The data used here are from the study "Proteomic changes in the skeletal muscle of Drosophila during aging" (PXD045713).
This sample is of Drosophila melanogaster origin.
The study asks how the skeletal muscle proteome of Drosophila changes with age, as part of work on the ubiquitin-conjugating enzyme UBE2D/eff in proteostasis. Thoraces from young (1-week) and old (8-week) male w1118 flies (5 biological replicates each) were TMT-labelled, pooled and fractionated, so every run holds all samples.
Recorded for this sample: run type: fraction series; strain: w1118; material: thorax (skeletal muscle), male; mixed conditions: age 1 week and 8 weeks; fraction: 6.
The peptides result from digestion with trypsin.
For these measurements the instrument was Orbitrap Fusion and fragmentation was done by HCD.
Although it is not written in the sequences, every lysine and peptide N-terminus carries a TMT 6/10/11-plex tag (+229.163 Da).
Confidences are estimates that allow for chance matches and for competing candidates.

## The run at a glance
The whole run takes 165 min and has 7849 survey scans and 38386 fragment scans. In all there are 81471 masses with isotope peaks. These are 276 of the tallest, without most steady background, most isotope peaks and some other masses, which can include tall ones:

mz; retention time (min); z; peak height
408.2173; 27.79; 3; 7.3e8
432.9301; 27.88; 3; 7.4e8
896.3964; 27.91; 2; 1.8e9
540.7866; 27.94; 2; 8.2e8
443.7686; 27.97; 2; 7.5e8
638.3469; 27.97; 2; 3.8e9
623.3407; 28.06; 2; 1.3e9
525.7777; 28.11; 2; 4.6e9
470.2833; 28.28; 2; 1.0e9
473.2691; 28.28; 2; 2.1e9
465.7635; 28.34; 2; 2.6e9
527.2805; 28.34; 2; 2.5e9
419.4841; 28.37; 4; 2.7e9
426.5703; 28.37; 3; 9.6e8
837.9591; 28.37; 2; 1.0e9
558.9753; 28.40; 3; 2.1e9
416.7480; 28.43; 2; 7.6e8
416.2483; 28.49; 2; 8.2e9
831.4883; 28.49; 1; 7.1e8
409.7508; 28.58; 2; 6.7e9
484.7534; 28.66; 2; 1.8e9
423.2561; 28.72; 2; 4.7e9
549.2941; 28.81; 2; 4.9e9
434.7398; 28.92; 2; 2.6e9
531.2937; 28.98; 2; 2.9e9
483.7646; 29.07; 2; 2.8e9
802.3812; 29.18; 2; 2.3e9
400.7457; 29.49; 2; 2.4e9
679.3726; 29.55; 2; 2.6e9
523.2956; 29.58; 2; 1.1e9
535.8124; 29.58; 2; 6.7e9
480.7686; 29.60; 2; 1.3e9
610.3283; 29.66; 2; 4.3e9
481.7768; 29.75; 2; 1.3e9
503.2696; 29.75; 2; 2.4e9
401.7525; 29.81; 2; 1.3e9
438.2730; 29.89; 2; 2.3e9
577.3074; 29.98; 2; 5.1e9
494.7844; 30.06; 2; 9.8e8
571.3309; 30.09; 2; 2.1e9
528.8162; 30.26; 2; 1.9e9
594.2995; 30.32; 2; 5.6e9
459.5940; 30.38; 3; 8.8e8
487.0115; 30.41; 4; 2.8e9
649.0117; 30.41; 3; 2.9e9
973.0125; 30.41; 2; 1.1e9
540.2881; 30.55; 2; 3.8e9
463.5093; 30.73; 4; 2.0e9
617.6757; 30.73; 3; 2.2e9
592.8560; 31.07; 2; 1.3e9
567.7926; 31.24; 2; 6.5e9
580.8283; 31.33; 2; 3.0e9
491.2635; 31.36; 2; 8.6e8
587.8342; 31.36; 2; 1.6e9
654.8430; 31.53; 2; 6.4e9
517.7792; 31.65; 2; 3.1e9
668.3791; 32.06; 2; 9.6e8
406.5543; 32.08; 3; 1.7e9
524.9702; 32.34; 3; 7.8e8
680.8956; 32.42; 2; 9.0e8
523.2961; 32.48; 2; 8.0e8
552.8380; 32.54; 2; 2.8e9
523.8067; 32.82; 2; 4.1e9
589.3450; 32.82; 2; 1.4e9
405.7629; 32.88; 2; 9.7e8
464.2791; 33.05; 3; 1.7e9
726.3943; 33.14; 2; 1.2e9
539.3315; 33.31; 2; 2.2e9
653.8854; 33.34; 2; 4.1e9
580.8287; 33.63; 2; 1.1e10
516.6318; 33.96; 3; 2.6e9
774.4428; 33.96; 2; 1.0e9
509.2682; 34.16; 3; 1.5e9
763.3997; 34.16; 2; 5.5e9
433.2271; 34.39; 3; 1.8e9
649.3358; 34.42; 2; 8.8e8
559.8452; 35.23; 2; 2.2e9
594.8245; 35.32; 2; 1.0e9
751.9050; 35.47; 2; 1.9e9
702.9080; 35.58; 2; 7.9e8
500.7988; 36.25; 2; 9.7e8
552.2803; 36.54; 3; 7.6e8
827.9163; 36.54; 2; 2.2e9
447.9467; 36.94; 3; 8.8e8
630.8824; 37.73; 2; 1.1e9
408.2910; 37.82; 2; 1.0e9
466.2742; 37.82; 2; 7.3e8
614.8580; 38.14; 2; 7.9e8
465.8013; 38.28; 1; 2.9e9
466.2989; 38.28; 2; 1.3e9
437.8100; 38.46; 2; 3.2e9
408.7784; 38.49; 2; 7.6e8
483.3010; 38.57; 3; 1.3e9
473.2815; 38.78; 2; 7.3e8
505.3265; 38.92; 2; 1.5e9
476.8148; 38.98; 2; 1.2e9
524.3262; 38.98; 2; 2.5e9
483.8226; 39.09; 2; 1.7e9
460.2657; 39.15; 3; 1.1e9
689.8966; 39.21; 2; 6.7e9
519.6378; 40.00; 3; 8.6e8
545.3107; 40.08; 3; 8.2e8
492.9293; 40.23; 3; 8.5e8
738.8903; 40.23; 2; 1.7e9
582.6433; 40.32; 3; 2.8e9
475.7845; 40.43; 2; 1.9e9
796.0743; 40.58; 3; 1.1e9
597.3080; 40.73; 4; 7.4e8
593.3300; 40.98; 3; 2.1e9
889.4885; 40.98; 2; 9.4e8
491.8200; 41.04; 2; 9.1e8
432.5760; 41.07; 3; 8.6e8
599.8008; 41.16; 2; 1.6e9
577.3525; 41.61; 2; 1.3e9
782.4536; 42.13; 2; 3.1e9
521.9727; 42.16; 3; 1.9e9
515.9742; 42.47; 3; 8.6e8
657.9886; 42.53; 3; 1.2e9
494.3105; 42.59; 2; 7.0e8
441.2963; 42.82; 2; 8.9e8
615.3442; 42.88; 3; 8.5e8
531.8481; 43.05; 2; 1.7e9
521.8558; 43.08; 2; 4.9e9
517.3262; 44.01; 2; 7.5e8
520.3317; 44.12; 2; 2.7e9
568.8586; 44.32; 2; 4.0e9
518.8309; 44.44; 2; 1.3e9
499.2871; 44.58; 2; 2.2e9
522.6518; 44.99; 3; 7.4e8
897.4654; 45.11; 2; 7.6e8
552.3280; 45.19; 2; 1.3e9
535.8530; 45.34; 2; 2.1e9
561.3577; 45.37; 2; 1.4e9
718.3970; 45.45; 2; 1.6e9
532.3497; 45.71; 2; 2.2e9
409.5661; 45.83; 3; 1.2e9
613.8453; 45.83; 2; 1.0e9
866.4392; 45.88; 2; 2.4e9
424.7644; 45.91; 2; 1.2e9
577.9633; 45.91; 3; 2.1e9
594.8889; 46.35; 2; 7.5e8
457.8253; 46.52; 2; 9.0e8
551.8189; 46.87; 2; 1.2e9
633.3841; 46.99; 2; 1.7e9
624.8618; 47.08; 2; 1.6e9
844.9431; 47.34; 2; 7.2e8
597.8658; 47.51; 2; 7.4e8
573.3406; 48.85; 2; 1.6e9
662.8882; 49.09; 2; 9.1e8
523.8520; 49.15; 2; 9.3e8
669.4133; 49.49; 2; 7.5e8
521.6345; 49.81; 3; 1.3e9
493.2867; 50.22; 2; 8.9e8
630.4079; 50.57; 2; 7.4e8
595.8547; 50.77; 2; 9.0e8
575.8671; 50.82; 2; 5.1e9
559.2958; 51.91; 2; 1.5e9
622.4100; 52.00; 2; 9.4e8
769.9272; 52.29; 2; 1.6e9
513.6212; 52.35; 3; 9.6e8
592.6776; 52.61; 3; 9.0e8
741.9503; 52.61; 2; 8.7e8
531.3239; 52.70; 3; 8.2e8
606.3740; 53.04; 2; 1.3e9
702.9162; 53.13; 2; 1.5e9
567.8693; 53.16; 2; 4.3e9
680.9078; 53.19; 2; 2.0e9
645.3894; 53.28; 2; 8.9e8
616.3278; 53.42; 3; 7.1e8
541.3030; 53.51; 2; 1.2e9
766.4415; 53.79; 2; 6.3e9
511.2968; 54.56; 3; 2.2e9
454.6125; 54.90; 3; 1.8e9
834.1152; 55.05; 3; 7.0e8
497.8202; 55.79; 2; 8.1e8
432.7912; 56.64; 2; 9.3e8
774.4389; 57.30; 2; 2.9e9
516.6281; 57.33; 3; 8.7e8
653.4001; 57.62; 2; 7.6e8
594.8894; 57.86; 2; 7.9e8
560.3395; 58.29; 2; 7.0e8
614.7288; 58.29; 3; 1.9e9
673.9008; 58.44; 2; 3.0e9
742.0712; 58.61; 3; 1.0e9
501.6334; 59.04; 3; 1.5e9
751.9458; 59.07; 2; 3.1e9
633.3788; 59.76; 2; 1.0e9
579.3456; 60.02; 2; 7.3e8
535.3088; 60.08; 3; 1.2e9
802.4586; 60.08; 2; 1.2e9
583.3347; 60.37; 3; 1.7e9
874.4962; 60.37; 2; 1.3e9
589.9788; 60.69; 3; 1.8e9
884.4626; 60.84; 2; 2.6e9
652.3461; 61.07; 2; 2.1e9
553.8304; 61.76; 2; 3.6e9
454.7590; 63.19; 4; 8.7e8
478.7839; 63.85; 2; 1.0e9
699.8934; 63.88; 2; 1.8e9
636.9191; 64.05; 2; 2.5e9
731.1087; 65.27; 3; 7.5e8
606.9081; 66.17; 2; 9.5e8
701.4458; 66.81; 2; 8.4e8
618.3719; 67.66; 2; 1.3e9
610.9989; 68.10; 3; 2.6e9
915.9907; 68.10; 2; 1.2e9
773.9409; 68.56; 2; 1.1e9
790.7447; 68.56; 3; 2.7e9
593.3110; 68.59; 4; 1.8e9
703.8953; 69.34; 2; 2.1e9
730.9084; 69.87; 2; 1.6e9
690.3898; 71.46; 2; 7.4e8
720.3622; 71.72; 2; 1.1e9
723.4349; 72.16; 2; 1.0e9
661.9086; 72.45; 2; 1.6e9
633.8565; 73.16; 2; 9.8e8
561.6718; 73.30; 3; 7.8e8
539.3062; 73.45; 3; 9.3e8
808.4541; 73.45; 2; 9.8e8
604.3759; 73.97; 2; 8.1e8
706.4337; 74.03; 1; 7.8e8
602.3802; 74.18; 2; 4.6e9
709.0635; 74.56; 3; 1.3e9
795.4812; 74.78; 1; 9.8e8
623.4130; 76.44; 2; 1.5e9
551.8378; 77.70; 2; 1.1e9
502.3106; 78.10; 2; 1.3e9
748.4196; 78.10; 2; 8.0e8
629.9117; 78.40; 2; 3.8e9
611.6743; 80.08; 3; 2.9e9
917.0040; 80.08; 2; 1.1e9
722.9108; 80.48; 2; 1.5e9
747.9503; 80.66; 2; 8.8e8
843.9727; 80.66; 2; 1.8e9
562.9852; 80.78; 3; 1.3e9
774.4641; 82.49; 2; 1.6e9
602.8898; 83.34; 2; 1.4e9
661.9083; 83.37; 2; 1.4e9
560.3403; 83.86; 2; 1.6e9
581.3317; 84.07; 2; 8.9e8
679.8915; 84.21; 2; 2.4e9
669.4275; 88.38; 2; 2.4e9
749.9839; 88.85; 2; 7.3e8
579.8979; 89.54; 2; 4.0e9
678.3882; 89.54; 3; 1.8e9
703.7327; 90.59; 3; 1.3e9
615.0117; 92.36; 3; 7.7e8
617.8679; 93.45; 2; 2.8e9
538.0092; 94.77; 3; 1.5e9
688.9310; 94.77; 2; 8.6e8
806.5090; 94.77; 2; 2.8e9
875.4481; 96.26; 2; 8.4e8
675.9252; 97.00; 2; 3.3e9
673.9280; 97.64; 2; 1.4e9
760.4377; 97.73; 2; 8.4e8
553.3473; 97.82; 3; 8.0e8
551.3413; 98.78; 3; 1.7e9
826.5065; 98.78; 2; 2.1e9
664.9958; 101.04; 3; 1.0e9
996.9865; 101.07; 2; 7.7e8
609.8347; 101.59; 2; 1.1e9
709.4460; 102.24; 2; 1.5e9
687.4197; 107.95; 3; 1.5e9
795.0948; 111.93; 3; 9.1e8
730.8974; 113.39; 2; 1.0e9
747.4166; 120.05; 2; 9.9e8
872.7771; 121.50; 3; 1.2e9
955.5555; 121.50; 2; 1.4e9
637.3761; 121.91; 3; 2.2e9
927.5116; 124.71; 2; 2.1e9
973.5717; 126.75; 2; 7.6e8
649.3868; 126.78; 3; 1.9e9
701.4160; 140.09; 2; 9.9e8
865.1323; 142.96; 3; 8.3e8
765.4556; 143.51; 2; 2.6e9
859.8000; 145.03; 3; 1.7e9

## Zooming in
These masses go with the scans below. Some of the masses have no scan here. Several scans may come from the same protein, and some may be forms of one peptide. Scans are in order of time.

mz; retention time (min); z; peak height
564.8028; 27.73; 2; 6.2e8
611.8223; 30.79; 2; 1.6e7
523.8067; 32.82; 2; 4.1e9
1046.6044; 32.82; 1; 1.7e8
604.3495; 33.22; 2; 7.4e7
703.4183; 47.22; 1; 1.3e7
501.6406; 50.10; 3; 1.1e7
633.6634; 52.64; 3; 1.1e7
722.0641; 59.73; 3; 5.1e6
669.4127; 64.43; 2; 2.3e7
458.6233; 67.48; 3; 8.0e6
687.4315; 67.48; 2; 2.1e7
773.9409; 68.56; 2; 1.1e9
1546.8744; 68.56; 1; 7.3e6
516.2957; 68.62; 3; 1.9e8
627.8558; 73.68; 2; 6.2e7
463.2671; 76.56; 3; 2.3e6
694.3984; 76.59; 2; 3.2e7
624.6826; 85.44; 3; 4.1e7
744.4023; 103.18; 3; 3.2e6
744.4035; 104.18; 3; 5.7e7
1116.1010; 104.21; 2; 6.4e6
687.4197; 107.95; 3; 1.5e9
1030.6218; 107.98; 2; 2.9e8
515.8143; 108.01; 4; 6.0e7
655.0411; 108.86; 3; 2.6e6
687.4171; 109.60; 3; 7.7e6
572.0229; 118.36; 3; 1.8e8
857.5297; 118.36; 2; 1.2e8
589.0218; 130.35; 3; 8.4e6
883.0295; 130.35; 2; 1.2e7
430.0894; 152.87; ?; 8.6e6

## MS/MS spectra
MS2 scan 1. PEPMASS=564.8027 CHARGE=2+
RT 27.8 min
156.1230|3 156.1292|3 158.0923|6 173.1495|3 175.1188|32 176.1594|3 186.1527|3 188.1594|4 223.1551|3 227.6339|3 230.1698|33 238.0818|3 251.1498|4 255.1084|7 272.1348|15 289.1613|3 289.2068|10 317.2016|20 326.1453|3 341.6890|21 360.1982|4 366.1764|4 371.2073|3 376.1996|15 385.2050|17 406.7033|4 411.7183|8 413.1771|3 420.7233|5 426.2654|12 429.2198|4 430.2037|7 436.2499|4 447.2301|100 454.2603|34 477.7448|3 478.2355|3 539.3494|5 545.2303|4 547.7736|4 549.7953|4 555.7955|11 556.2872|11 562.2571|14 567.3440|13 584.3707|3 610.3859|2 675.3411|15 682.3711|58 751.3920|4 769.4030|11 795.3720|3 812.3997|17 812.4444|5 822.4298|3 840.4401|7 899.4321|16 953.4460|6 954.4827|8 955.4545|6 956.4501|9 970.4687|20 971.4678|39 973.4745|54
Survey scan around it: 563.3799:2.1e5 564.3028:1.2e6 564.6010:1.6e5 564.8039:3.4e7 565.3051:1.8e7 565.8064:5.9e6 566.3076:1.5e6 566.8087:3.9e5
Match: SHLDSANR
Match confidence: 0.99
Annotated peaks:
y1-NH3+: 158.09
y1+: 175.12
int HL-CO: 223.16
cleaved tag: 230.17
int HL: 251.15
y2-NH3+: 272.13
y2+: 289.16
a1+: 289.21
b1+: 317.20
b4++: 341.69
y3+: 360.20
int HLD: 366.18
b5-H2O++: 376.20
b5++: 385.21
y7++: 406.70
b6-H2O++: 411.72
b6++: 420.72
a2+: 426.27
y4-H2O+: 429.22
y4-NH3+: 430.20
b2-H2O+: 436.25
y4+: 447.23
b2+: 454.26
b7++: 477.74
a3+: 539.35
y5-NH3+: 545.23
prec-H2O++: 555.80
prec-NH3++: 556.29
y5+: 562.26
b3+: 567.34
y6+: 675.34
b4+: 682.37
b5-H2O+: 751.39
b5+: 769.40
y7-NH3+: 795.37
y7+: 812.40
a6+: 812.44
b6-H2O+: 822.43
b6+: 840.44
b7+: 954.48

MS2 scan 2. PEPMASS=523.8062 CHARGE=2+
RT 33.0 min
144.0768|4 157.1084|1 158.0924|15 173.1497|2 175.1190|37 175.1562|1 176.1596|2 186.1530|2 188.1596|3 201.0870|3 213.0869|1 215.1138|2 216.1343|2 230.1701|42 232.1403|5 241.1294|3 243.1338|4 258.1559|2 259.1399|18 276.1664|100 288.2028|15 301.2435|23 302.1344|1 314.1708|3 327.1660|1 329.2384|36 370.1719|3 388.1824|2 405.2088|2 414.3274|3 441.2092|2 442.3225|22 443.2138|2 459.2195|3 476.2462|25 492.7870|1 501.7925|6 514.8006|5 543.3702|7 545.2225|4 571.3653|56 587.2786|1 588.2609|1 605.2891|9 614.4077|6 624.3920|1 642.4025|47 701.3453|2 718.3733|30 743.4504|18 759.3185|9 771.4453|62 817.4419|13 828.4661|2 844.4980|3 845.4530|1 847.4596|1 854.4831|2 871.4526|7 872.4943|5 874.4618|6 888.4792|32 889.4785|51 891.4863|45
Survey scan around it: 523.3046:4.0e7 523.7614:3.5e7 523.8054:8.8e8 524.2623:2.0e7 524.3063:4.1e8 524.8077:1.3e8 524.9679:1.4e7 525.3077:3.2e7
Match: VIEAETR
Match confidence: 0.85
Other possibilities: VLEAETR - 0.10
I/L variants: identical fragment masses.
Annotated peaks for the leading candidate:
y1-H2O+: 157.11
y1-NH3+: 158.09
y1+: 175.12
int EA: 201.09
cleaved tag: 230.17
int IE: 243.13
y2-H2O+: 258.16
y2-NH3+: 259.14
y2+: 276.17
a1+: 301.24
int AET: 302.13
int IEA: 314.17
b1+: 329.24
y3-NH3+: 388.18
y3+: 405.21
a2+: 414.33
b2+: 442.32
int IEAE: 443.21
y4-NH3+: 459.22
y4+: 476.25
prec-H2O++: 514.80
a3+: 543.37
b3+: 571.37
y5-H2O+: 587.28
y5-NH3+: 588.26
y5+: 605.29
a4+: 614.41
b4-H2O+: 624.39
b4+: 642.40
y6-NH3+: 701.35
y6+: 718.37
a5+: 743.45
b5+: 771.45
a6+: 844.50
b6-H2O+: 854.48
b6+: 872.49

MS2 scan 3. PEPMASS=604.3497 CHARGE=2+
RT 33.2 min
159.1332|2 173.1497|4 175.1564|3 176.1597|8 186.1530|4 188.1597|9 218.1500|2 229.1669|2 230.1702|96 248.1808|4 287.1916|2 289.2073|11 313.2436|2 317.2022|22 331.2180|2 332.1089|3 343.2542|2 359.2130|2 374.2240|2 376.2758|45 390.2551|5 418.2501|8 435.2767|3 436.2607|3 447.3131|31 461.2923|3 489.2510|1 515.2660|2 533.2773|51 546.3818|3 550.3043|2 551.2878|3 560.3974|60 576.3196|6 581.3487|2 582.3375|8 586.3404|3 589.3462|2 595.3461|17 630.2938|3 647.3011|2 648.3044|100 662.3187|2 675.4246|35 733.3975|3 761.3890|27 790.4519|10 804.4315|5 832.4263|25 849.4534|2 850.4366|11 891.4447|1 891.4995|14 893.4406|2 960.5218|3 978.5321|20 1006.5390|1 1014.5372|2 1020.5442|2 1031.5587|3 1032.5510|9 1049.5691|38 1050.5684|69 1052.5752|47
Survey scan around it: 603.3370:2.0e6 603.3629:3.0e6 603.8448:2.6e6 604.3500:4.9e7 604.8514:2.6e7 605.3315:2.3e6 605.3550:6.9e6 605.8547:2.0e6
Match: STDDLAK
Match confidence: 0.99
Annotated peaks:
cleaved tag: 230.17
a1+: 289.21
b1+: 317.20
int TDD: 332.11
y1+: 376.28
a2+: 390.26
b2+: 418.25
y2+: 447.31
b3-H2O+: 515.27
b3+: 533.28
y3+: 560.40
prec-H2O++: 595.35
b4-H2O+: 630.29
b4+: 648.30
y4+: 675.42
a5+: 733.40
b5+: 761.39
y5+: 790.45
a6+: 804.43
b6+: 832.43
y6+: 891.50

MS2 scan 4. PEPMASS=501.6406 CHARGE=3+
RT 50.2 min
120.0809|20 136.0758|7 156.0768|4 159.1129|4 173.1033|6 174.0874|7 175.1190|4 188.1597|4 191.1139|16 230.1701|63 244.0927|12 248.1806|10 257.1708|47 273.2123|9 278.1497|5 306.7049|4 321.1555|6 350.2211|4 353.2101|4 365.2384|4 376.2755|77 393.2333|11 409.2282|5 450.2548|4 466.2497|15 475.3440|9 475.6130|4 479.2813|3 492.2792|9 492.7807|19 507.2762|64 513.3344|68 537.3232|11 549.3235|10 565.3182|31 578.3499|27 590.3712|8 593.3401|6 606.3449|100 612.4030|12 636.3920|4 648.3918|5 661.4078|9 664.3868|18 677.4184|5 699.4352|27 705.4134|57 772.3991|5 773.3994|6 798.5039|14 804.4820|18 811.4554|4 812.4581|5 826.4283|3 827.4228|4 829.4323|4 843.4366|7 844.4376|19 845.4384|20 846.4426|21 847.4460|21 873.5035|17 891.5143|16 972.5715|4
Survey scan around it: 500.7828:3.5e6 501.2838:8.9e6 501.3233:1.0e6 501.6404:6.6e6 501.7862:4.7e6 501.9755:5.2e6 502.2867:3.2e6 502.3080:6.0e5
Match: YNVVVSVHK
Match confidence: 0.99
Annotated peaks:
Y immonium: 136.08
cleaved tag: 230.17
y2++: 257.17
y3++: 306.70
y4++: 350.22
a1+: 365.24
y1+: 376.28
b1+: 393.23
a2+: 479.28
b2+: 507.28
y2+: 513.33
a3+: 578.35
b3+: 606.34
y3+: 612.40
a4+: 677.42
y4+: 699.44
b4+: 705.41
y5+: 798.50
b5+: 804.48
b6-H2O+: 873.50
b6+: 891.51
b7-H2O+: 972.57

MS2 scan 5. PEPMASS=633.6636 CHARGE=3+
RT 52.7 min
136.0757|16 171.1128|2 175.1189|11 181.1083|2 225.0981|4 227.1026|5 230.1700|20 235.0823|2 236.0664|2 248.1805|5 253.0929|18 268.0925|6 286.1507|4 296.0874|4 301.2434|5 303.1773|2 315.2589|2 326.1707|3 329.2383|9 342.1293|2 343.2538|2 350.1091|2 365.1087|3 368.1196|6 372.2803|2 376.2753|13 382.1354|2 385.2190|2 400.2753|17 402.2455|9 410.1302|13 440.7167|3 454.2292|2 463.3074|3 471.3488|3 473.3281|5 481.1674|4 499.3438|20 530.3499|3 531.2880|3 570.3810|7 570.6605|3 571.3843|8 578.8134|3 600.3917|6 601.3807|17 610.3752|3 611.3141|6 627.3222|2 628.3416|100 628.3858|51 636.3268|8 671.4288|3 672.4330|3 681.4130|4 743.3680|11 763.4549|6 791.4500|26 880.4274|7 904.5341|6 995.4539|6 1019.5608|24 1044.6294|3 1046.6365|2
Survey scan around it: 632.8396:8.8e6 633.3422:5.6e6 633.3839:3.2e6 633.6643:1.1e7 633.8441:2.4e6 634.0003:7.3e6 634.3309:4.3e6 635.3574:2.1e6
Match: VAVEYLDHDPEVQR
Match confidence: 0.99
Annotated peaks:
Y immonium: 136.08
int AV: 171.11
y1+: 175.12
int DH-CO: 225.10
int PE: 227.10
cleaved tag: 230.17
int DH: 253.09
y2-NH3+: 286.15
a1+: 301.24
y2+: 303.18
int PEV: 326.17
b1+: 329.24
int DPE: 342.13
int DHD: 368.12
a2+: 372.28
y3-NH3+: 385.22
b2+: 400.28
y3+: 402.25
y7++: 440.72
int PEVQ: 454.23
a3+: 471.35
b3+: 499.34
y4+: 531.29
b8++: 578.81
a4+: 600.39
b4-H2O+: 610.38
y5-NH3+: 611.31
b9-H2O++: 627.32
y5+: 628.34
b4+: 628.39
b9++: 636.33
y6+: 743.37
a5+: 763.45
b5+: 791.45
y7+: 880.43
b6+: 904.53
y8+: 995.45
b7+: 1019.56

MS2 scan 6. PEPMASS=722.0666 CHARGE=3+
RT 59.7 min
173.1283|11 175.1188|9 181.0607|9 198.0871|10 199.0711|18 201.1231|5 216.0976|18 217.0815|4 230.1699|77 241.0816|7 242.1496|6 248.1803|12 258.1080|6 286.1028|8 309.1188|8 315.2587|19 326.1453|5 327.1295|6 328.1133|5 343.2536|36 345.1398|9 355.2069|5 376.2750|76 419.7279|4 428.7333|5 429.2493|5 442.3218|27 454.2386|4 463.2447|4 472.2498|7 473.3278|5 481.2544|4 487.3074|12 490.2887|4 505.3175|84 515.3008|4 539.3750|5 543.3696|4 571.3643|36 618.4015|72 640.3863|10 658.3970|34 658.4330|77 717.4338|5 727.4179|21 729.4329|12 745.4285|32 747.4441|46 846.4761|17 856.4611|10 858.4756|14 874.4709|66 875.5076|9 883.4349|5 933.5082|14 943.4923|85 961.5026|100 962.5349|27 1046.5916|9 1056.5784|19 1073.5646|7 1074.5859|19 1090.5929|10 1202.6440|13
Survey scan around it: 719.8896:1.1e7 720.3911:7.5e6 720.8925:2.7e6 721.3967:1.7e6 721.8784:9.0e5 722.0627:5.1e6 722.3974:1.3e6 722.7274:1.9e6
Match: IVESSESIQSQELEK
Match confidence: 0.99
Annotated peaks:
int SI-CO: 173.13
int QS-H2O: 198.09
int ES-H2O: 199.07
int SI: 201.12
int QS: 216.10
int ES: 217.08
cleaved tag: 230.17
int IQ: 242.15
int QE: 258.11
a1+: 315.26
int SQE-H2O: 327.13
b1+: 343.25
int SQE: 345.14
y1+: 376.28
y5-H2O++: 429.25
b2+: 442.32
y2-H2O+: 487.31
y2+: 505.32
a3+: 543.37
b3+: 571.36
y3+: 618.40
b4-H2O+: 640.39
b4+: 658.40
a5+: 717.43
b5-H2O+: 727.42
y4-H2O+: 729.43
b5+: 745.43
y4+: 747.44
a6+: 846.48
b6-H2O+: 856.46
y5-NH3+: 858.48
b6+: 874.47
y5+: 875.51
a7+: 933.51
b7-H2O+: 943.49
b7+: 961.50
y6+: 962.53
a8+: 1046.59
b8-H2O+: 1056.58
y7-NH3+: 1073.56
b8+: 1074.59
y7+: 1090.59
b9+: 1202.64

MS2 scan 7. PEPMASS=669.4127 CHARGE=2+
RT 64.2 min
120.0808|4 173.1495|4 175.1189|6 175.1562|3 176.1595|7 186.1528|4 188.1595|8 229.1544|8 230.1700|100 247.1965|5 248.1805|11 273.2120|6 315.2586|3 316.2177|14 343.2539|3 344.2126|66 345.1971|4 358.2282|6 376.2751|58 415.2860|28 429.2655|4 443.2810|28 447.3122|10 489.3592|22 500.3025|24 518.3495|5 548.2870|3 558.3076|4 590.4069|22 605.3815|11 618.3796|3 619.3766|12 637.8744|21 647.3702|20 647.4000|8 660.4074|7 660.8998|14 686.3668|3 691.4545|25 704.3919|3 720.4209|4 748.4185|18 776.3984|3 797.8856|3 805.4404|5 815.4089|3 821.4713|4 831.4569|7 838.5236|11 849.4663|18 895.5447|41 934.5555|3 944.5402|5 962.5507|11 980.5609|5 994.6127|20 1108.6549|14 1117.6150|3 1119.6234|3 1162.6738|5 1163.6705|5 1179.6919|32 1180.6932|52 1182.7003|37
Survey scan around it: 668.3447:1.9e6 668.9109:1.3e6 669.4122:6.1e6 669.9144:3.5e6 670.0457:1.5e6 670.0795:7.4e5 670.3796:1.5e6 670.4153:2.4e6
Match: NVGFTTLK
Match confidence: 0.99
Annotated peaks:
F immonium: 120.08
cleaved tag: 230.17
a1+: 316.22
b1+: 344.21
y1+: 376.28
a2+: 415.29
b2+: 443.28
y2+: 489.36
b3+: 500.30
y3+: 590.41
a4+: 619.38
b4+: 647.37
prec-H2O++: 660.41
prec-NH3++: 660.90
y4+: 691.45
a5+: 720.42
b5+: 748.42
a6+: 821.47
b6-H2O+: 831.46
y5+: 838.52
b6+: 849.47
y6+: 895.54
a7+: 934.56
b7-H2O+: 944.54
b7+: 962.55
y7+: 994.61

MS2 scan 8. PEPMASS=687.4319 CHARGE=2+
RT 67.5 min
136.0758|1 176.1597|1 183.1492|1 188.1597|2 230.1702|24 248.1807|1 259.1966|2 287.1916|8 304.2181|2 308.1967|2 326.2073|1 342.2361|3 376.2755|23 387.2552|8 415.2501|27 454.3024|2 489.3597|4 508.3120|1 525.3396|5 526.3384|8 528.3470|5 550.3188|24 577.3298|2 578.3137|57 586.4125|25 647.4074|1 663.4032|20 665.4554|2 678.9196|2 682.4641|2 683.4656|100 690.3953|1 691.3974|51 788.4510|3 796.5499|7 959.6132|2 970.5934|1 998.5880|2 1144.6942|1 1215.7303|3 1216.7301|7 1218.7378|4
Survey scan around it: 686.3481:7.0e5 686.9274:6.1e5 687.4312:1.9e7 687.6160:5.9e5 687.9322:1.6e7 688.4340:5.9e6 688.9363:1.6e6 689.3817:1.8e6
Match: GQYLPPIK
Match confidence: 0.99
Annotated peaks:
Y immonium: 136.08
cleaved tag: 230.17
a1+: 259.20
b1+: 287.19
int LPP: 308.20
y4++: 342.24
y1+: 376.28
a2+: 387.26
b2+: 415.25
y2+: 489.36
a3+: 550.32
b3+: 578.31
y3+: 586.41
a4+: 663.40
y4-H2O+: 665.46
prec-NH3++: 678.92
y4+: 683.47
b4+: 691.40
b5+: 788.45
y5+: 796.55
y6+: 959.61
a7+: 970.59
b7+: 998.59

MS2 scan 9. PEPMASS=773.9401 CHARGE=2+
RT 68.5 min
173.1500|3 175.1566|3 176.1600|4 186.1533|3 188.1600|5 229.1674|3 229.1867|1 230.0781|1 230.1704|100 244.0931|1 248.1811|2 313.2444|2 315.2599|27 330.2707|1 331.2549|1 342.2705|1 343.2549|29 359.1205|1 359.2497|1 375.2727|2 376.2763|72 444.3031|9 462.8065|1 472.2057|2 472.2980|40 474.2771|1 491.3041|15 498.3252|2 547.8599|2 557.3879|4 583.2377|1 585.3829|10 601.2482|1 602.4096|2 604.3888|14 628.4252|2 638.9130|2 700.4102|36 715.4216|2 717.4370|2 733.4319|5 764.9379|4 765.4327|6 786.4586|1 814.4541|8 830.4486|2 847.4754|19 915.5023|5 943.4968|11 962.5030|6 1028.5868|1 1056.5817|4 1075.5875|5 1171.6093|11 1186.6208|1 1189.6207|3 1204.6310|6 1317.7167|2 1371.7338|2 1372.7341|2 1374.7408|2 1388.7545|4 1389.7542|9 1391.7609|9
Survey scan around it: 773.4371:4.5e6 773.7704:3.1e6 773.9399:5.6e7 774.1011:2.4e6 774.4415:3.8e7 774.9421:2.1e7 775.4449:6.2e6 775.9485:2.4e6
Match: IELDNELDK
Match confidence: 0.99
Annotated peaks:
int DN: 230.08
cleaved tag: 230.17
int NE: 244.09
a1+: 315.26
b1+: 343.25
int DNE: 359.12
y1-NH3+: 359.25
y1+: 376.28
a2+: 444.30
int ELDN: 472.21
b2+: 472.30
y2-NH3+: 474.28
y2+: 491.30
a3+: 557.39
b3+: 585.38
y3+: 604.39
b4+: 700.41
y4-H2O+: 715.42
y4+: 733.43
prec-H2O++: 764.94
prec-NH3++: 765.43
a5+: 786.46
b5+: 814.45
y5-NH3+: 830.45
y5+: 847.48
a6+: 915.50
b6+: 943.50
y6+: 962.50
a7+: 1028.59
b7+: 1056.58
y7+: 1075.59
b8+: 1171.61
y8-H2O+: 1186.62
y8+: 1204.63

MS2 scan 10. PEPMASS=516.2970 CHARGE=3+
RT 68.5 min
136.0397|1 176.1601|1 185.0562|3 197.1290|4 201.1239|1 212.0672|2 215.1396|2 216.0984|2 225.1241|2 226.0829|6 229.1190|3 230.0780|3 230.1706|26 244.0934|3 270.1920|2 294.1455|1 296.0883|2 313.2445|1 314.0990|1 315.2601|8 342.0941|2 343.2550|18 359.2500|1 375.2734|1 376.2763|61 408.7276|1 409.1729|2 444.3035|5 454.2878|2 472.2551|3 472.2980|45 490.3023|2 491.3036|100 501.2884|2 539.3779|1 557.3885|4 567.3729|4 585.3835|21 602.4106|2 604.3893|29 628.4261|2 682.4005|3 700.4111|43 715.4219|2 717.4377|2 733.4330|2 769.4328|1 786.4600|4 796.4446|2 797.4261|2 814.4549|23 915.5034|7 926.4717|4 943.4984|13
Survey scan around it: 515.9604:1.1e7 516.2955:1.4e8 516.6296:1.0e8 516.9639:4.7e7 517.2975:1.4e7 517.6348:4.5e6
Same neutral mass as scan 9, in a different charge state and at about the same time. Recurring here: that scan's b3+, b4+, b5+, b6+, y1+, y2+, y3+ and y4+.
Match: IELDNELDK
Match confidence: 0.99
Annotated peaks:
int LD-CO: 201.12
int NE-CO: 216.10
int NE-H2O: 226.08
int LD: 229.12
int DN: 230.08
cleaved tag: 230.17
int NE: 244.09
a1+: 315.26
b1+: 343.26
y1-NH3+: 359.25
y1+: 376.28
a2+: 444.30
b2-H2O+: 454.29
b2+: 472.30
y2+: 491.30
a3+: 557.39
b3-H2O+: 567.37
b3+: 585.38
y3+: 604.39
b4-H2O+: 682.40
b4+: 700.41
y4-H2O+: 715.42
y4+: 733.43
a5+: 786.46
b5-H2O+: 796.44
b5-NH3+: 797.43
b5+: 814.45
a6+: 915.50
b6-NH3+: 926.47
b6+: 943.50

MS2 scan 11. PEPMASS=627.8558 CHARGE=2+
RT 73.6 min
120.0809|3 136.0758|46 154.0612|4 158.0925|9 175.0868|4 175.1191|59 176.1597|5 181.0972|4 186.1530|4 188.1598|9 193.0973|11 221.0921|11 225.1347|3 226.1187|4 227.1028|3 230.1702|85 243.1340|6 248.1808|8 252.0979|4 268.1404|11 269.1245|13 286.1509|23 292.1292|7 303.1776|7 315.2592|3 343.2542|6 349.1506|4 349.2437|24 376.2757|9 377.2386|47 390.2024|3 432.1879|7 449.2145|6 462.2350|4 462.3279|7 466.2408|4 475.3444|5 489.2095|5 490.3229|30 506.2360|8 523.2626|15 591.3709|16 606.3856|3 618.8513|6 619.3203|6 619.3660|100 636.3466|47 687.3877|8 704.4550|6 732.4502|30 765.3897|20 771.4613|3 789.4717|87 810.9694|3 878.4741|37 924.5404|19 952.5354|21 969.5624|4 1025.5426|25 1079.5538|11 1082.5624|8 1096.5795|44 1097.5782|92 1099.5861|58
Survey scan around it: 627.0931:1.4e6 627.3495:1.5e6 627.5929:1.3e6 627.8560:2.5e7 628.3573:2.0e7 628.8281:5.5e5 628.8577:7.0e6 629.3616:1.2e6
Match: FLEIGYQR
Match confidence: 0.99
Annotated peaks:
F immonium: 120.08
Y immonium: 136.08
y1-NH3+: 158.09
y1+: 175.12
int GY-CO: 193.10
int GY: 221.09
cleaved tag: 230.17
int LE: 243.13
y2-NH3+: 286.15
int YQ: 292.13
y2+: 303.18
int GYQ: 349.15
a1+: 349.24
b1+: 377.24
y3-NH3+: 449.21
int IGYQ: 462.24
a2+: 462.33
y3+: 466.24
b2+: 490.32
y4-NH3+: 506.24
y4+: 523.26
a3+: 591.37
prec-H2O++: 618.85
y5-NH3+: 619.32
b3+: 619.37
y5+: 636.35
a4+: 704.46
b4+: 732.45
y6+: 765.39
b5-H2O+: 771.46
b5+: 789.47
y7+: 878.47
a6+: 924.54
b6+: 952.54

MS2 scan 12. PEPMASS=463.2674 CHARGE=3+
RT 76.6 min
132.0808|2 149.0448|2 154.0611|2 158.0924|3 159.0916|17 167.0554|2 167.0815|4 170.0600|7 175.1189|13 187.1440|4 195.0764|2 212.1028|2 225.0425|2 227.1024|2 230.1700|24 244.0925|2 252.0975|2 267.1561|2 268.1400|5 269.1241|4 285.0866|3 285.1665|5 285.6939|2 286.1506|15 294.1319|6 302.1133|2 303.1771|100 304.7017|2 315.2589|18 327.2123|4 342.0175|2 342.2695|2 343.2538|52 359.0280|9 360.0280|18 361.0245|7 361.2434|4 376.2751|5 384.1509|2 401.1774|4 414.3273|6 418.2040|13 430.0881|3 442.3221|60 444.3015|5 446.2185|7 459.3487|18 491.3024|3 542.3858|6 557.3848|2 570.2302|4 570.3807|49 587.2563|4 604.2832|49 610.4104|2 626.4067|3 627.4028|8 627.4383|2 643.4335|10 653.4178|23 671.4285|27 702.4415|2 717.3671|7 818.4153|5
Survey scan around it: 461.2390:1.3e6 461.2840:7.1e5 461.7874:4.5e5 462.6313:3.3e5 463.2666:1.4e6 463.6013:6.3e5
Match: IVQTIWDQR
Match confidence: 0.99
Annotated peaks:
y1-NH3+: 158.09
W immonium: 159.09
y1+: 175.12
cleaved tag: 230.17
int DQ: 244.09
y2-H2O+: 285.17
y2-NH3+: 286.15
y4-NH3++: 294.13
int WD: 302.11
y2+: 303.18
a1+: 315.26
b1+: 343.25
y3-NH3+: 401.18
a2+: 414.33
y3+: 418.20
b2+: 442.32
a3+: 542.39
b3+: 570.38
y4-NH3+: 587.26
y4+: 604.28
a4+: 643.43
b4-H2O+: 653.42
b4+: 671.43
y5+: 717.37
y6+: 818.42

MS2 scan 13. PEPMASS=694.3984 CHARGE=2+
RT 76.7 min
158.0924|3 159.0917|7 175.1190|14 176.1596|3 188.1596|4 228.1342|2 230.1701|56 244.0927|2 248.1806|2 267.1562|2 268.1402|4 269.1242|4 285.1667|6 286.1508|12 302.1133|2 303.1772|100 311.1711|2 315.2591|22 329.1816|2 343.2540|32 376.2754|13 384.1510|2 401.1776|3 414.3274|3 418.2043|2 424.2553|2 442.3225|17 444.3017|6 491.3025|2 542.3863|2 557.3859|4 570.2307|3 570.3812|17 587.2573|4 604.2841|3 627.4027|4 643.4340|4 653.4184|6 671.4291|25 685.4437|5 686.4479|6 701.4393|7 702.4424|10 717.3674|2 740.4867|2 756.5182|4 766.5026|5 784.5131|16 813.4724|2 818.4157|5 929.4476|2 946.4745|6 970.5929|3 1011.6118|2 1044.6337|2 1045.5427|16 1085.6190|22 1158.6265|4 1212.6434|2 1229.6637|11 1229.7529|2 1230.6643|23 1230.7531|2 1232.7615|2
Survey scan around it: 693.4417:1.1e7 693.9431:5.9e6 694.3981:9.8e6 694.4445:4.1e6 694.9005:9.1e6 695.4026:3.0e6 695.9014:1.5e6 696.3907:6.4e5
Same neutral mass as scan 12, at another charge and at about the same time. Recurring here: scan 12's b3+, b4+, y1+, y2+, y3+, y4+, y5+ and y6+.
Match: IVQTIWDQR
Match confidence: 0.99
Annotated peaks:
y1-NH3+: 158.09
W immonium: 159.09
y1+: 175.12
int VQ: 228.13
cleaved tag: 230.17
int DQ: 244.09
y2-H2O+: 285.17
y2-NH3+: 286.15
int WD: 302.11
y2+: 303.18
int VQT-H2O: 311.17
a1+: 315.26
int VQT: 329.18
b1+: 343.25
y3-NH3+: 401.18
a2+: 414.33
y3+: 418.20
b2+: 442.32
a3+: 542.39
b3+: 570.38
y4-NH3+: 587.26
y4+: 604.28
a4+: 643.43
b4-H2O+: 653.42
b4+: 671.43
y5+: 717.37
a5+: 756.52
b5-H2O+: 766.50
b5+: 784.51
y6+: 818.42
y7-NH3+: 929.45
y7+: 946.47
b6+: 970.59
y8+: 1045.54
b7+: 1085.62

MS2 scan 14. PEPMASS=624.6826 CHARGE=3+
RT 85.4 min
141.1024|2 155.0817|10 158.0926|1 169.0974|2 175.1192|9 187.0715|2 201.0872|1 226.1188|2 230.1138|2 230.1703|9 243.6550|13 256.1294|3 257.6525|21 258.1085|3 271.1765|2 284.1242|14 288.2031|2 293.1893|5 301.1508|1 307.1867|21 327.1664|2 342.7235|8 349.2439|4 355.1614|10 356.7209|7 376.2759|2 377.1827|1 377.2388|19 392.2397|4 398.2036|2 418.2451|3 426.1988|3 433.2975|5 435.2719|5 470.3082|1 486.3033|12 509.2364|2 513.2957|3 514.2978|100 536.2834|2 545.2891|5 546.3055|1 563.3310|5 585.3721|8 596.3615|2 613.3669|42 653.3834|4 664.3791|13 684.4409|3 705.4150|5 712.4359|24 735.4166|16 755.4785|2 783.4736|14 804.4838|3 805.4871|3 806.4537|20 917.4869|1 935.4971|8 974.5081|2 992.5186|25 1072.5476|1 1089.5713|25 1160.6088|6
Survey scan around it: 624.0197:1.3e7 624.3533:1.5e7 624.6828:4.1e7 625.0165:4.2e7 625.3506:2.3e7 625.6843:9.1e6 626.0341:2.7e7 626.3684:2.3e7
Match: FHVVAPGEAATQFLR
Match confidence: 0.99
Annotated peaks:
int AP-CO: 141.10
int PG: 155.08
y1-NH3+: 158.09
int AP: 169.10
y1+: 175.12
int GE: 187.07
int EA: 201.09
int APG: 226.12
int TQ: 230.11
cleaved tag: 230.17
b2++: 257.65
int GEA: 258.11
y2-NH3+: 271.18
int PGE: 284.12
y2+: 288.20
int ATQ: 301.15
b3++: 307.19
a1+: 349.24
int APGE: 355.16
b4++: 356.72
int TQF: 377.18
b1+: 377.24
b5++: 392.24
y3-NH3+: 418.25
int PGEAA: 426.20
y3+: 435.27
a2+: 486.30
b2+: 514.30
y10-H2O++: 536.28
y10++: 545.29
y4-NH3+: 546.31
y4+: 563.33
a3+: 585.37
b3+: 613.37
y5+: 664.38
a4+: 684.44
b4+: 712.44
y6+: 735.42
a5+: 755.48
b5+: 783.47
y7+: 806.45
y8-H2O+: 917.49
y8+: 935.50
y9-H2O+: 974.51
y9+: 992.52
y10-NH3+: 1072.55
y10+: 1089.57
y11+: 1160.61

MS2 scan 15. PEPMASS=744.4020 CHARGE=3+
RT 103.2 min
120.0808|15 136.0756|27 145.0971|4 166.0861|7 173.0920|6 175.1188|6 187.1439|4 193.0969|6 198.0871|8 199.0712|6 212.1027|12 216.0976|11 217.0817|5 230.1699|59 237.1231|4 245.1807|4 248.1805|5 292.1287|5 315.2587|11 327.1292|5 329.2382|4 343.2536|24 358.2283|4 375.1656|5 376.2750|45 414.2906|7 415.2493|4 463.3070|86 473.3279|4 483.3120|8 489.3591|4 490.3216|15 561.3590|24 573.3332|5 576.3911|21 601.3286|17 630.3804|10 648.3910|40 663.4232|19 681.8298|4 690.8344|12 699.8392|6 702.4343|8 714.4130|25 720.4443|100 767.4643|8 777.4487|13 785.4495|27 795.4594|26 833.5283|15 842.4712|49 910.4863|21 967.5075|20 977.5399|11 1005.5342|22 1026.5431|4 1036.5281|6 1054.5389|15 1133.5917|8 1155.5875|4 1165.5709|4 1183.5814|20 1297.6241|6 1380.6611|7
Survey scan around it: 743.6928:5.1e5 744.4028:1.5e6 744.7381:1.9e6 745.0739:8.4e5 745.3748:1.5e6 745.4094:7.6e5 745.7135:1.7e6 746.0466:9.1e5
Match: IFASFDGSENTIGSISK
Match confidence: 0.99
Annotated peaks:
F immonium: 120.08
int NT-H2O: 198.09
int SE-H2O: 199.07
int NT: 216.10
int SE: 217.08
cleaved tag: 230.17
a1+: 315.26
b1+: 343.25
y1+: 376.28
y2+: 463.31
b2+: 490.32
b3+: 561.36
y3+: 576.39
b4-H2O+: 630.38
b4+: 648.39
y4+: 663.42
y5-H2O+: 702.43
y5+: 720.44
a5+: 767.46
b5-H2O+: 777.45
b5+: 795.46
y6+: 833.53
b6+: 910.49
b7+: 967.51
a8+: 1026.54
b8-H2O+: 1036.53
b8+: 1054.54
a9+: 1155.59
b9-H2O+: 1165.57
b9+: 1183.58
b10+: 1297.62
b11-H2O+: 1380.66

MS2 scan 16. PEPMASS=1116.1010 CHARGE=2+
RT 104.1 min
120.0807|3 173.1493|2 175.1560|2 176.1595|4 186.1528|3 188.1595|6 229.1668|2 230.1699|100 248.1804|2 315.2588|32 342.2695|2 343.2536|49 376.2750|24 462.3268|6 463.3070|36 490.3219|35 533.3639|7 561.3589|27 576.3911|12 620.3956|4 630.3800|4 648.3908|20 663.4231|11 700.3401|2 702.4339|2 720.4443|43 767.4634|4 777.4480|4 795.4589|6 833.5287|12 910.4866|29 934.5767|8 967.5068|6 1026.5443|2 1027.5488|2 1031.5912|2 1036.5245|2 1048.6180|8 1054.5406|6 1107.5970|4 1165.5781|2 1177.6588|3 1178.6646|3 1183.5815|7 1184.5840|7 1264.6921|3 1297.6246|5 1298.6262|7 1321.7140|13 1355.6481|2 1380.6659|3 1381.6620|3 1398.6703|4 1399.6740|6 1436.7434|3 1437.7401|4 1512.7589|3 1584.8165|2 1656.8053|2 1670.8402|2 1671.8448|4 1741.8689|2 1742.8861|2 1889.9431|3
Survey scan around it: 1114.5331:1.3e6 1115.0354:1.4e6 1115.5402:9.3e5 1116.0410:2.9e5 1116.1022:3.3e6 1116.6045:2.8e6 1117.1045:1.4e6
The same neutral mass as scan 15, at another charge. Shared peaks include that scan's b9+, b10+, y1+, y2+, y3+, y4+, y5+ and y6+.
Match: IFASFDGSENTIGSISK
Match confidence: 0.99
Annotated peaks:
F immonium: 120.08
cleaved tag: 230.17
a1+: 315.26
b1+: 343.25
y1+: 376.28
a2+: 462.33
y2+: 463.31
b2+: 490.32
a3+: 533.36
b3+: 561.36
y3+: 576.39
a4+: 620.40
b4-H2O+: 630.38
b4+: 648.39
y4+: 663.42
y5-H2O+: 702.43
y5+: 720.44
a5+: 767.46
b5-H2O+: 777.45
b5+: 795.46
y6+: 833.53
b6+: 910.49
y7+: 934.58
b7+: 967.51
a8+: 1026.54
a8+ M+1: 1027.55
y8-NH3+: 1031.59
b8-H2O+: 1036.52
y8+: 1048.62
b8+: 1054.54
b9-H2O+: 1165.58
y9+: 1177.66
y9+ M+1: 1178.66
b9+: 1183.58
b9+ M+1: 1184.58
y10+: 1264.69
b10+: 1297.62
b10+ M+1: 1298.63
y11+: 1321.71
b11-H2O+: 1380.67
b11-H2O+ M+1: 1381.66
b11+: 1398.67
b11+ M+1: 1399.67
y12+: 1436.74
y12+ M+1: 1437.74
y14+: 1670.84
y14+ M+1: 1671.84
y15+: 1741.87
y15+ M+1: 1742.89

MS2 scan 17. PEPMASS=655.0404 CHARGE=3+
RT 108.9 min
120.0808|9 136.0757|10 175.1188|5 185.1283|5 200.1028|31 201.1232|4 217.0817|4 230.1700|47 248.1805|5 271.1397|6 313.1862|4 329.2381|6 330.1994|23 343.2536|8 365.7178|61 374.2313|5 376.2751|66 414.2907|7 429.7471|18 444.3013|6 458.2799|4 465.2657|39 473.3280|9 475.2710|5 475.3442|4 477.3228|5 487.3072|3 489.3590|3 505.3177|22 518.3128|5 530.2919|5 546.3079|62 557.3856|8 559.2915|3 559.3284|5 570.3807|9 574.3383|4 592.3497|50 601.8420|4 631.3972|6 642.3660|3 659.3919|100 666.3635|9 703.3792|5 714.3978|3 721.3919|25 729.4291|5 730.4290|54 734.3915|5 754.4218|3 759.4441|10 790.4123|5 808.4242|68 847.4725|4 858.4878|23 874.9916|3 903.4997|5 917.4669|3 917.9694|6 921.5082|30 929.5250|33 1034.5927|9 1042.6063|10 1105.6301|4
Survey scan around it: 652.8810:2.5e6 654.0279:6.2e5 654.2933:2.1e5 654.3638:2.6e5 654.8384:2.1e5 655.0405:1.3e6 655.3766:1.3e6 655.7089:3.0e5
Match: SASAIAQALLSESEK
Match confidence: 0.99
Annotated peaks:
int AI: 185.13
int AQ: 200.10
int LS: 201.12
int SE: 217.08
cleaved tag: 230.17
int AQA: 271.14
int IAQ: 313.19
y1+: 376.28
b3+: 475.27
y2-H2O+: 487.31
y2+: 505.32
a4+: 518.31
b4+: 546.31
y3-H2O+: 574.34
y3+: 592.35
a5+: 631.40
b5+: 659.39
y4-H2O+: 703.38
y4+: 721.39
b6+: 730.43
y5-H2O+: 790.41
y5+: 808.42
b7+: 858.49
y6-H2O+: 903.50
y6+: 921.51
b8+: 929.53
y7+: 1034.59
b9+: 1042.61
y8+: 1105.63

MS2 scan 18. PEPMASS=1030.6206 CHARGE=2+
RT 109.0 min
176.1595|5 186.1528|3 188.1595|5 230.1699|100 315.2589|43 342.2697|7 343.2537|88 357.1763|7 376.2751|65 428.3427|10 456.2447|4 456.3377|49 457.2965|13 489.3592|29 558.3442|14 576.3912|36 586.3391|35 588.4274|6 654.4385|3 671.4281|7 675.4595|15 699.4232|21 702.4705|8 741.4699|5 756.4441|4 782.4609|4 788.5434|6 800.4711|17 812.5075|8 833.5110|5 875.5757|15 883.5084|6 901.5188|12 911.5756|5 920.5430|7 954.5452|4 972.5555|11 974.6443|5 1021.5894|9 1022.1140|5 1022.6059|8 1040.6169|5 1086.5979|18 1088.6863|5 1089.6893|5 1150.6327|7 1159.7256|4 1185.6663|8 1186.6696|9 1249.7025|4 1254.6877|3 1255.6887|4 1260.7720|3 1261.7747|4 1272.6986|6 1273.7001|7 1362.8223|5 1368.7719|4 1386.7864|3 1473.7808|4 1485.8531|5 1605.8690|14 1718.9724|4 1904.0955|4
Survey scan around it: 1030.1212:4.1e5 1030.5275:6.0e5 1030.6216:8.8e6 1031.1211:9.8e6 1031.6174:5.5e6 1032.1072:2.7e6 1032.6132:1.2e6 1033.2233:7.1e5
Match: INELTTANVSLVSIK
Match confidence: 0.99
Annotated peaks:
cleaved tag: 230.17
a1+: 315.26
b1+: 343.25
int NEL: 357.18
y1+: 376.28
b2+: 457.30
y2+: 489.36
a3+: 558.34
y3+: 576.39
b3+: 586.34
a4+: 671.43
y4+: 675.46
b4+: 699.42
b5-H2O+: 782.46
y5+: 788.54
b5+: 800.47
y6+: 875.58
b6-H2O+: 883.51
b6+: 901.52
b7-H2O+: 954.55
b7+: 972.56
y7+: 974.64
prec-NH3++: 1022.11
b8+: 1086.60
y8+: 1088.69
y8+ M+1: 1089.69
y9+: 1159.73
b9+: 1185.67
b9+ M+1: 1186.67
b10-H2O+: 1254.69
b10-H2O+ M+1: 1255.69
y10+: 1260.77
y10+ M+1: 1261.77
b10+: 1272.70
b10+ M+1: 1273.70
Apparently also in the isolation window: IIPTSAVETSMNVIK (2+), giving b2+ 456.34, y3+ 588.43, b4+ 654.44, y4+ 702.47, b5+ 741.47, b6+ 812.51, y5+ 833.51, b7+ 911.58, y6+ 920.54, y7+ 1021.59, b8+ 1040.62, y8+ 1150.63, y9+ 1249.70, b12+ 1473.78, y13+ 1605.87

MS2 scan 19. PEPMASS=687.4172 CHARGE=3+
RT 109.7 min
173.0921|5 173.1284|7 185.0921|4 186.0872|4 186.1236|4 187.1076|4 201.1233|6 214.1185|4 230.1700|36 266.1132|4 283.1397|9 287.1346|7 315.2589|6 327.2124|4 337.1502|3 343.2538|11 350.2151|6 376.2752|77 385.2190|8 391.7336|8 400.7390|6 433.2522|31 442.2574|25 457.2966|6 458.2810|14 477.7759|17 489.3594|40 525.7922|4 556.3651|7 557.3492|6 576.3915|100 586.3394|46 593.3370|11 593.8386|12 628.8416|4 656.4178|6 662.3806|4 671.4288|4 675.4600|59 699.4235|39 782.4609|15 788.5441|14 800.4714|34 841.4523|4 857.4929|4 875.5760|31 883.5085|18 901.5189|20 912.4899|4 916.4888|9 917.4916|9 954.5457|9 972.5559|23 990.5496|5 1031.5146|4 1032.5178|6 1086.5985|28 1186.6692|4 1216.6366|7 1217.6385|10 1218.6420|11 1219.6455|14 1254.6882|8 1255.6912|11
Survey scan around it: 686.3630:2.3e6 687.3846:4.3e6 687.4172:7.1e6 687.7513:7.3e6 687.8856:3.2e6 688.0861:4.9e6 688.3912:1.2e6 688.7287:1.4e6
Same neutral mass as scan 18, at another charge. The peaks in common include that scan's b7+, b8+, y1+, y2+, y3+, y4+, y5+ and y6+.
Match: INELTTANVSLVSIK
Match confidence: 0.99
Annotated peaks:
int TA: 173.09
int SL-CO: 173.13
int AN: 186.09
int NV-CO: 186.12
int VS: 187.11
int SL: 201.12
int NV: 214.12
cleaved tag: 230.17
int TAN: 287.13
a1+: 315.26
b1+: 343.25
y1+: 376.28
b2+: 457.30
y2+: 489.36
y3+: 576.39
b3+: 586.34
a4+: 671.43
y4+: 675.46
b4+: 699.42
b5-H2O+: 782.46
y5+: 788.54
b5+: 800.47
y6+: 875.58
b6-H2O+: 883.51
b6+: 901.52
b7-H2O+: 954.55
b7+: 972.56
b8+: 1086.60
b10-H2O+: 1254.69
b10-H2O+ M+1: 1255.69

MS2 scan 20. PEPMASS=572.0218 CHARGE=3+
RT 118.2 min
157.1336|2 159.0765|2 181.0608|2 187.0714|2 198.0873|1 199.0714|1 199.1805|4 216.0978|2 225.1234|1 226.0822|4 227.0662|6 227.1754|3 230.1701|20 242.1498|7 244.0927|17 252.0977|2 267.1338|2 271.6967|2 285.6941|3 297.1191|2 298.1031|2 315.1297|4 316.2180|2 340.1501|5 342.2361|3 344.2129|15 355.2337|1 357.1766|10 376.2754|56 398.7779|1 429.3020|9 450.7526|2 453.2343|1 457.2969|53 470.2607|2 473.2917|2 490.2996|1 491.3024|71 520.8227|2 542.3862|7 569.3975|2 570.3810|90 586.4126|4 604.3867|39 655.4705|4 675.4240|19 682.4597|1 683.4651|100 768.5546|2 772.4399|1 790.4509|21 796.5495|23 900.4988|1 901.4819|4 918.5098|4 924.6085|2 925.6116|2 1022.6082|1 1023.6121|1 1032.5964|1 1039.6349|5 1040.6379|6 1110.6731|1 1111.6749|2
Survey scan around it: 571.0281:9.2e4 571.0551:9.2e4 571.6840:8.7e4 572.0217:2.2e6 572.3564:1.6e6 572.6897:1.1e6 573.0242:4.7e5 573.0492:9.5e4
Match: NLILLQDALDK
Match confidence: 0.99
Annotated peaks:
int DA-CO: 159.08
int DA: 187.07
int LI-CO: 199.18
int QD-CO: 216.10
int LI: 227.18
cleaved tag: 230.17
int LQ: 242.15
int QD: 244.09
int QDA: 315.13
a1+: 316.22
b1+: 344.21
int LLQ: 355.23
int LQD: 357.18
y1+: 376.28
a2+: 429.30
y6-H2O++: 450.75
b2+: 457.30
int LLQD: 470.26
y2-H2O+: 473.29
y2+: 491.30
a3+: 542.39
b3+: 570.38
y3+: 604.39
a4+: 655.47
y4+: 675.42
b4+: 683.47
a5+: 768.55
y5-H2O+: 772.44
y5+: 790.45
b5+: 796.55
y6-H2O+: 900.50
y6-NH3+: 901.48
y6+: 918.51
b6+: 924.61
b6+ M+1: 925.61
b7-NH3+: 1022.61
b7-NH3+ M+1: 1023.61
b7+: 1039.63
b7+ M+1: 1040.64
b8+: 1110.67

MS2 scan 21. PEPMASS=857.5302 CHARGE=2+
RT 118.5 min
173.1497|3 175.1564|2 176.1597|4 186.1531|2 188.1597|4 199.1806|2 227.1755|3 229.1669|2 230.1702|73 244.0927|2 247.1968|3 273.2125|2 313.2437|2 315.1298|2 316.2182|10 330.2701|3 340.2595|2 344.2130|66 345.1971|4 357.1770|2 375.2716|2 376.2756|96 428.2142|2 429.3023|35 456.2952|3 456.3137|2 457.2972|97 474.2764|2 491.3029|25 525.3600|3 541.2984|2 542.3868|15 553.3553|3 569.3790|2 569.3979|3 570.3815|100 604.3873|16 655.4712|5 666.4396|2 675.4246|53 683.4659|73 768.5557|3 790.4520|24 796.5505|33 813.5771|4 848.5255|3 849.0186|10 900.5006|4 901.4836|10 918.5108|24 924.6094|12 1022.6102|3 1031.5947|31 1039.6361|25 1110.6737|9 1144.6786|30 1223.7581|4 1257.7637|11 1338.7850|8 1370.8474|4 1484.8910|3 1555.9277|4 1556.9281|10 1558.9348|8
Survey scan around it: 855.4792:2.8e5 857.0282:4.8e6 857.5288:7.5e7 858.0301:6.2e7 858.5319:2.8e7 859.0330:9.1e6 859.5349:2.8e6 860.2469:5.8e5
The same neutral mass as scan 20, in a different charge state and at about the same time. Shared peaks include scan 20's b7+, b8+, y1+, y2+, y3+, y4+, y5+ and y6+.
Match: NLILLQDALDK
Match confidence: 0.99
Annotated peaks:
int LI-CO: 199.18
int LI: 227.18
cleaved tag: 230.17
int QD: 244.09
int QDA: 315.13
a1+: 316.22
int LIL: 340.26
b1+: 344.21
int LQD: 357.18
y1+: 376.28
int LQDA: 428.21
a2+: 429.30
b2+: 457.30
y2-NH3+: 474.28
y2+: 491.30
a3+: 542.39
b3-NH3+: 553.36
b3+: 570.38
y3+: 604.39
a4+: 655.47
b4-NH3+: 666.44
y4+: 675.42
b4+: 683.47
a5+: 768.56
y5+: 790.45
b5+: 796.55
prec-H2O++: 848.53
prec-NH3++: 849.02
y6-H2O+: 900.50
y6-NH3+: 901.48
y6+: 918.51
b6+: 924.61
b7-NH3+: 1022.61
y7+: 1031.59
b7+: 1039.64
b8+: 1110.67
y8+: 1144.68
b9+: 1223.76
y9+: 1257.76
b10+: 1338.79
y10+: 1370.85

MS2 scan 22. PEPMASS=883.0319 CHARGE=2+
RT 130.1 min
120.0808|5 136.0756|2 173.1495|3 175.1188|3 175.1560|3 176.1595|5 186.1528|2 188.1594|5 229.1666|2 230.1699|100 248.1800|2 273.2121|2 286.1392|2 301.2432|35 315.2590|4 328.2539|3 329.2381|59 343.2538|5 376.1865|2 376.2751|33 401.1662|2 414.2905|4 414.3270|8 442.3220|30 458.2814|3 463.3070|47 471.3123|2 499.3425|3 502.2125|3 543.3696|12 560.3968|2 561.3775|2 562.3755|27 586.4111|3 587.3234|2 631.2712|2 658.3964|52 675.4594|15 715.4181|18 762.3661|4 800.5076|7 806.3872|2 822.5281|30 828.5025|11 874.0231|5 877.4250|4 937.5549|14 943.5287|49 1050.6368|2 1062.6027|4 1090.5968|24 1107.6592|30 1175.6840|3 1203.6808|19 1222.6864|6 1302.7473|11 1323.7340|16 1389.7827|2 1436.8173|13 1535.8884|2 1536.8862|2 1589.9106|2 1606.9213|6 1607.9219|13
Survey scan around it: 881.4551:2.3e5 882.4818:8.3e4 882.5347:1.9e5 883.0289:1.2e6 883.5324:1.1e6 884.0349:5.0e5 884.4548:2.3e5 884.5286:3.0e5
Match: VITDGLDFLVSK
Match confidence: 0.99
Annotated peaks:
F immonium: 120.08
cleaved tag: 230.17
int DGL: 286.14
a1+: 301.24
b1+: 329.24
int LDF: 376.19
y1+: 376.28
int DGLD: 401.17
a2+: 414.33
b2+: 442.32
y2+: 463.31
b3+: 543.37
y3+: 562.38
b4+: 658.40
y4+: 675.46
b5+: 715.42
a6+: 800.51
y5+: 822.53
b6+: 828.50
prec-H2O++: 874.02
y6+: 937.55
b7+: 943.53
y7+: 1050.64
a8+: 1062.60
b8+: 1090.60
y8+: 1107.66
a9+: 1175.68
b9+: 1203.68
y9+: 1222.69
b10+: 1302.75
y10+: 1323.73
b11+: 1389.78
y11+: 1436.82

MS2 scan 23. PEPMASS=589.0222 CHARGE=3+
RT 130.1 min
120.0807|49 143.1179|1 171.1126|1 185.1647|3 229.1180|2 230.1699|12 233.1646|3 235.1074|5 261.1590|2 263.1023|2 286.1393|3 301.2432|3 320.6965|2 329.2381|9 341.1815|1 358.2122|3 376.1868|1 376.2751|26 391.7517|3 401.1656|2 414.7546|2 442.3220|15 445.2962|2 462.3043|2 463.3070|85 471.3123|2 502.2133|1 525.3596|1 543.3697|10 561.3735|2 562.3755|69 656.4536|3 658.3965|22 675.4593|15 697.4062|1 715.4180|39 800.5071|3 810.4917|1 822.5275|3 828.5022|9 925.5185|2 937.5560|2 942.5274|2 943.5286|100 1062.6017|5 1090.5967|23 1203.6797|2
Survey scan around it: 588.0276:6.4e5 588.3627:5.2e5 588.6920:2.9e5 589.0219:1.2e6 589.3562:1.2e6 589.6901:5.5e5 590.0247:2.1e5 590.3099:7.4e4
Same neutral mass as scan 22, in a different charge state and at about the same time. Recurring here: scan 22's b8+, b9+, y1+, y2+, y3+, y4+, y5+ and y6+.
Match: VITDGLDFLVSK
Match confidence: 0.99
Annotated peaks:
F immonium: 120.08
int GL-CO: 143.12
int GL: 171.11
int LD: 229.12
cleaved tag: 230.17
int FL-CO: 233.16
int DF-CO: 235.11
int FL: 261.16
int DF: 263.10
int DGL: 286.14
a1+: 301.24
b1+: 329.24
int LDF: 376.19
y1+: 376.28
int DGLD: 401.17
b2+: 442.32
y2-H2O+: 445.30
y2+: 463.31
b3-H2O+: 525.36
b3+: 543.37
y3+: 562.38
b4+: 658.40
y4+: 675.46
b5-H2O+: 697.41
b5+: 715.42
a6+: 800.51
b6-H2O+: 810.49
y5+: 822.53
b6+: 828.50
b7-H2O+: 925.52
y6+: 937.56
b7+: 943.53
a8+: 1062.60
b8+: 1090.60
b9+: 1203.68

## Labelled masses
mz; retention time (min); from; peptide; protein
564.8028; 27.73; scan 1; SHLDSANR; Prm
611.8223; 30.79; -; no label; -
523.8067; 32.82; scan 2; VIEAETR; Prm (or a close relative)
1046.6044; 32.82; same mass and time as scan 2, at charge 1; VIEAETR; Prm (or a close relative)
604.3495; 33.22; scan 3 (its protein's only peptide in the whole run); STDDLAK; sals (rests on one peptide)
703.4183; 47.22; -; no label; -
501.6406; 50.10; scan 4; YNVVVSVHK; TepII
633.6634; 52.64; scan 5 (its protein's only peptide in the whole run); VAVEYLDHDPEVQR; Bub3 (rests on one peptide)
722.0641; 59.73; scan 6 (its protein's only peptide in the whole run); IVESSESIQSQELEK; ReepA (rests on one peptide)
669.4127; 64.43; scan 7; NVGFTTLK; TepII
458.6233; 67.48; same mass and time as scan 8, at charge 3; GQYLPPIK; TepII
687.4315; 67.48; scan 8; GQYLPPIK; TepII
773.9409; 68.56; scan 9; IELDNELDK; Prm
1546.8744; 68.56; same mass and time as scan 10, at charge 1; IELDNELDK; Prm
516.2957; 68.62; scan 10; IELDNELDK; Prm
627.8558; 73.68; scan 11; FLEIGYQR; TepII
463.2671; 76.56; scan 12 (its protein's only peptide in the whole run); IVQTIWDQR; Tsp42Ed (rests on one peptide)
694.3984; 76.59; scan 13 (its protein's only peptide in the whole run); IVQTIWDQR; Tsp42Ed (rests on one peptide)
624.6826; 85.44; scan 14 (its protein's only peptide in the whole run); FHVVAPGEAATQFLR; Hexo2 (rests on one peptide)
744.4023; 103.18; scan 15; IFASFDGSENTIGSISK; TepII
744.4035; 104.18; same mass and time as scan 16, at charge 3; IFASFDGSENTIGSISK; TepII
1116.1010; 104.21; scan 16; IFASFDGSENTIGSISK; TepII
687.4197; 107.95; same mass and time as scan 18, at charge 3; INELTTANVSLVSIK; Prm
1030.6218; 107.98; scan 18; INELTTANVSLVSIK; Prm
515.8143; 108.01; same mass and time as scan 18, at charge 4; INELTTANVSLVSIK; Prm
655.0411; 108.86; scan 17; SASAIAQALLSESEK; Prm
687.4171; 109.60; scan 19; INELTTANVSLVSIK; Prm
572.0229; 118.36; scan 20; NLILLQDALDK; Prm
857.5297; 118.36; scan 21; NLILLQDALDK; Prm
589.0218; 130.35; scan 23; VITDGLDFLVSK; TepII
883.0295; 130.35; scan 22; VITDGLDFLVSK; TepII
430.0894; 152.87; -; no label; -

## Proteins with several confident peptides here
- Scans 1, 2, 9, 10, 17, 18, 19, 20 and 21: 6 peptides of Paramyosin, short form (Prm, P35416). These scans cover residues 155-163, 176-190, 291-297, 381-388, 404-418 and 551-561 of its 640 residues. 1 of the peptides could also come from a close relative.
- Scans 4, 7, 8, 11, 15, 16, 22 and 23: 6 peptides of CD109 antigen (TepII, A0ZWP1). These scans cover residues 16-24, 275-282, 395-411, 809-816, 937-944 and 990-1001 of its 1399 residues.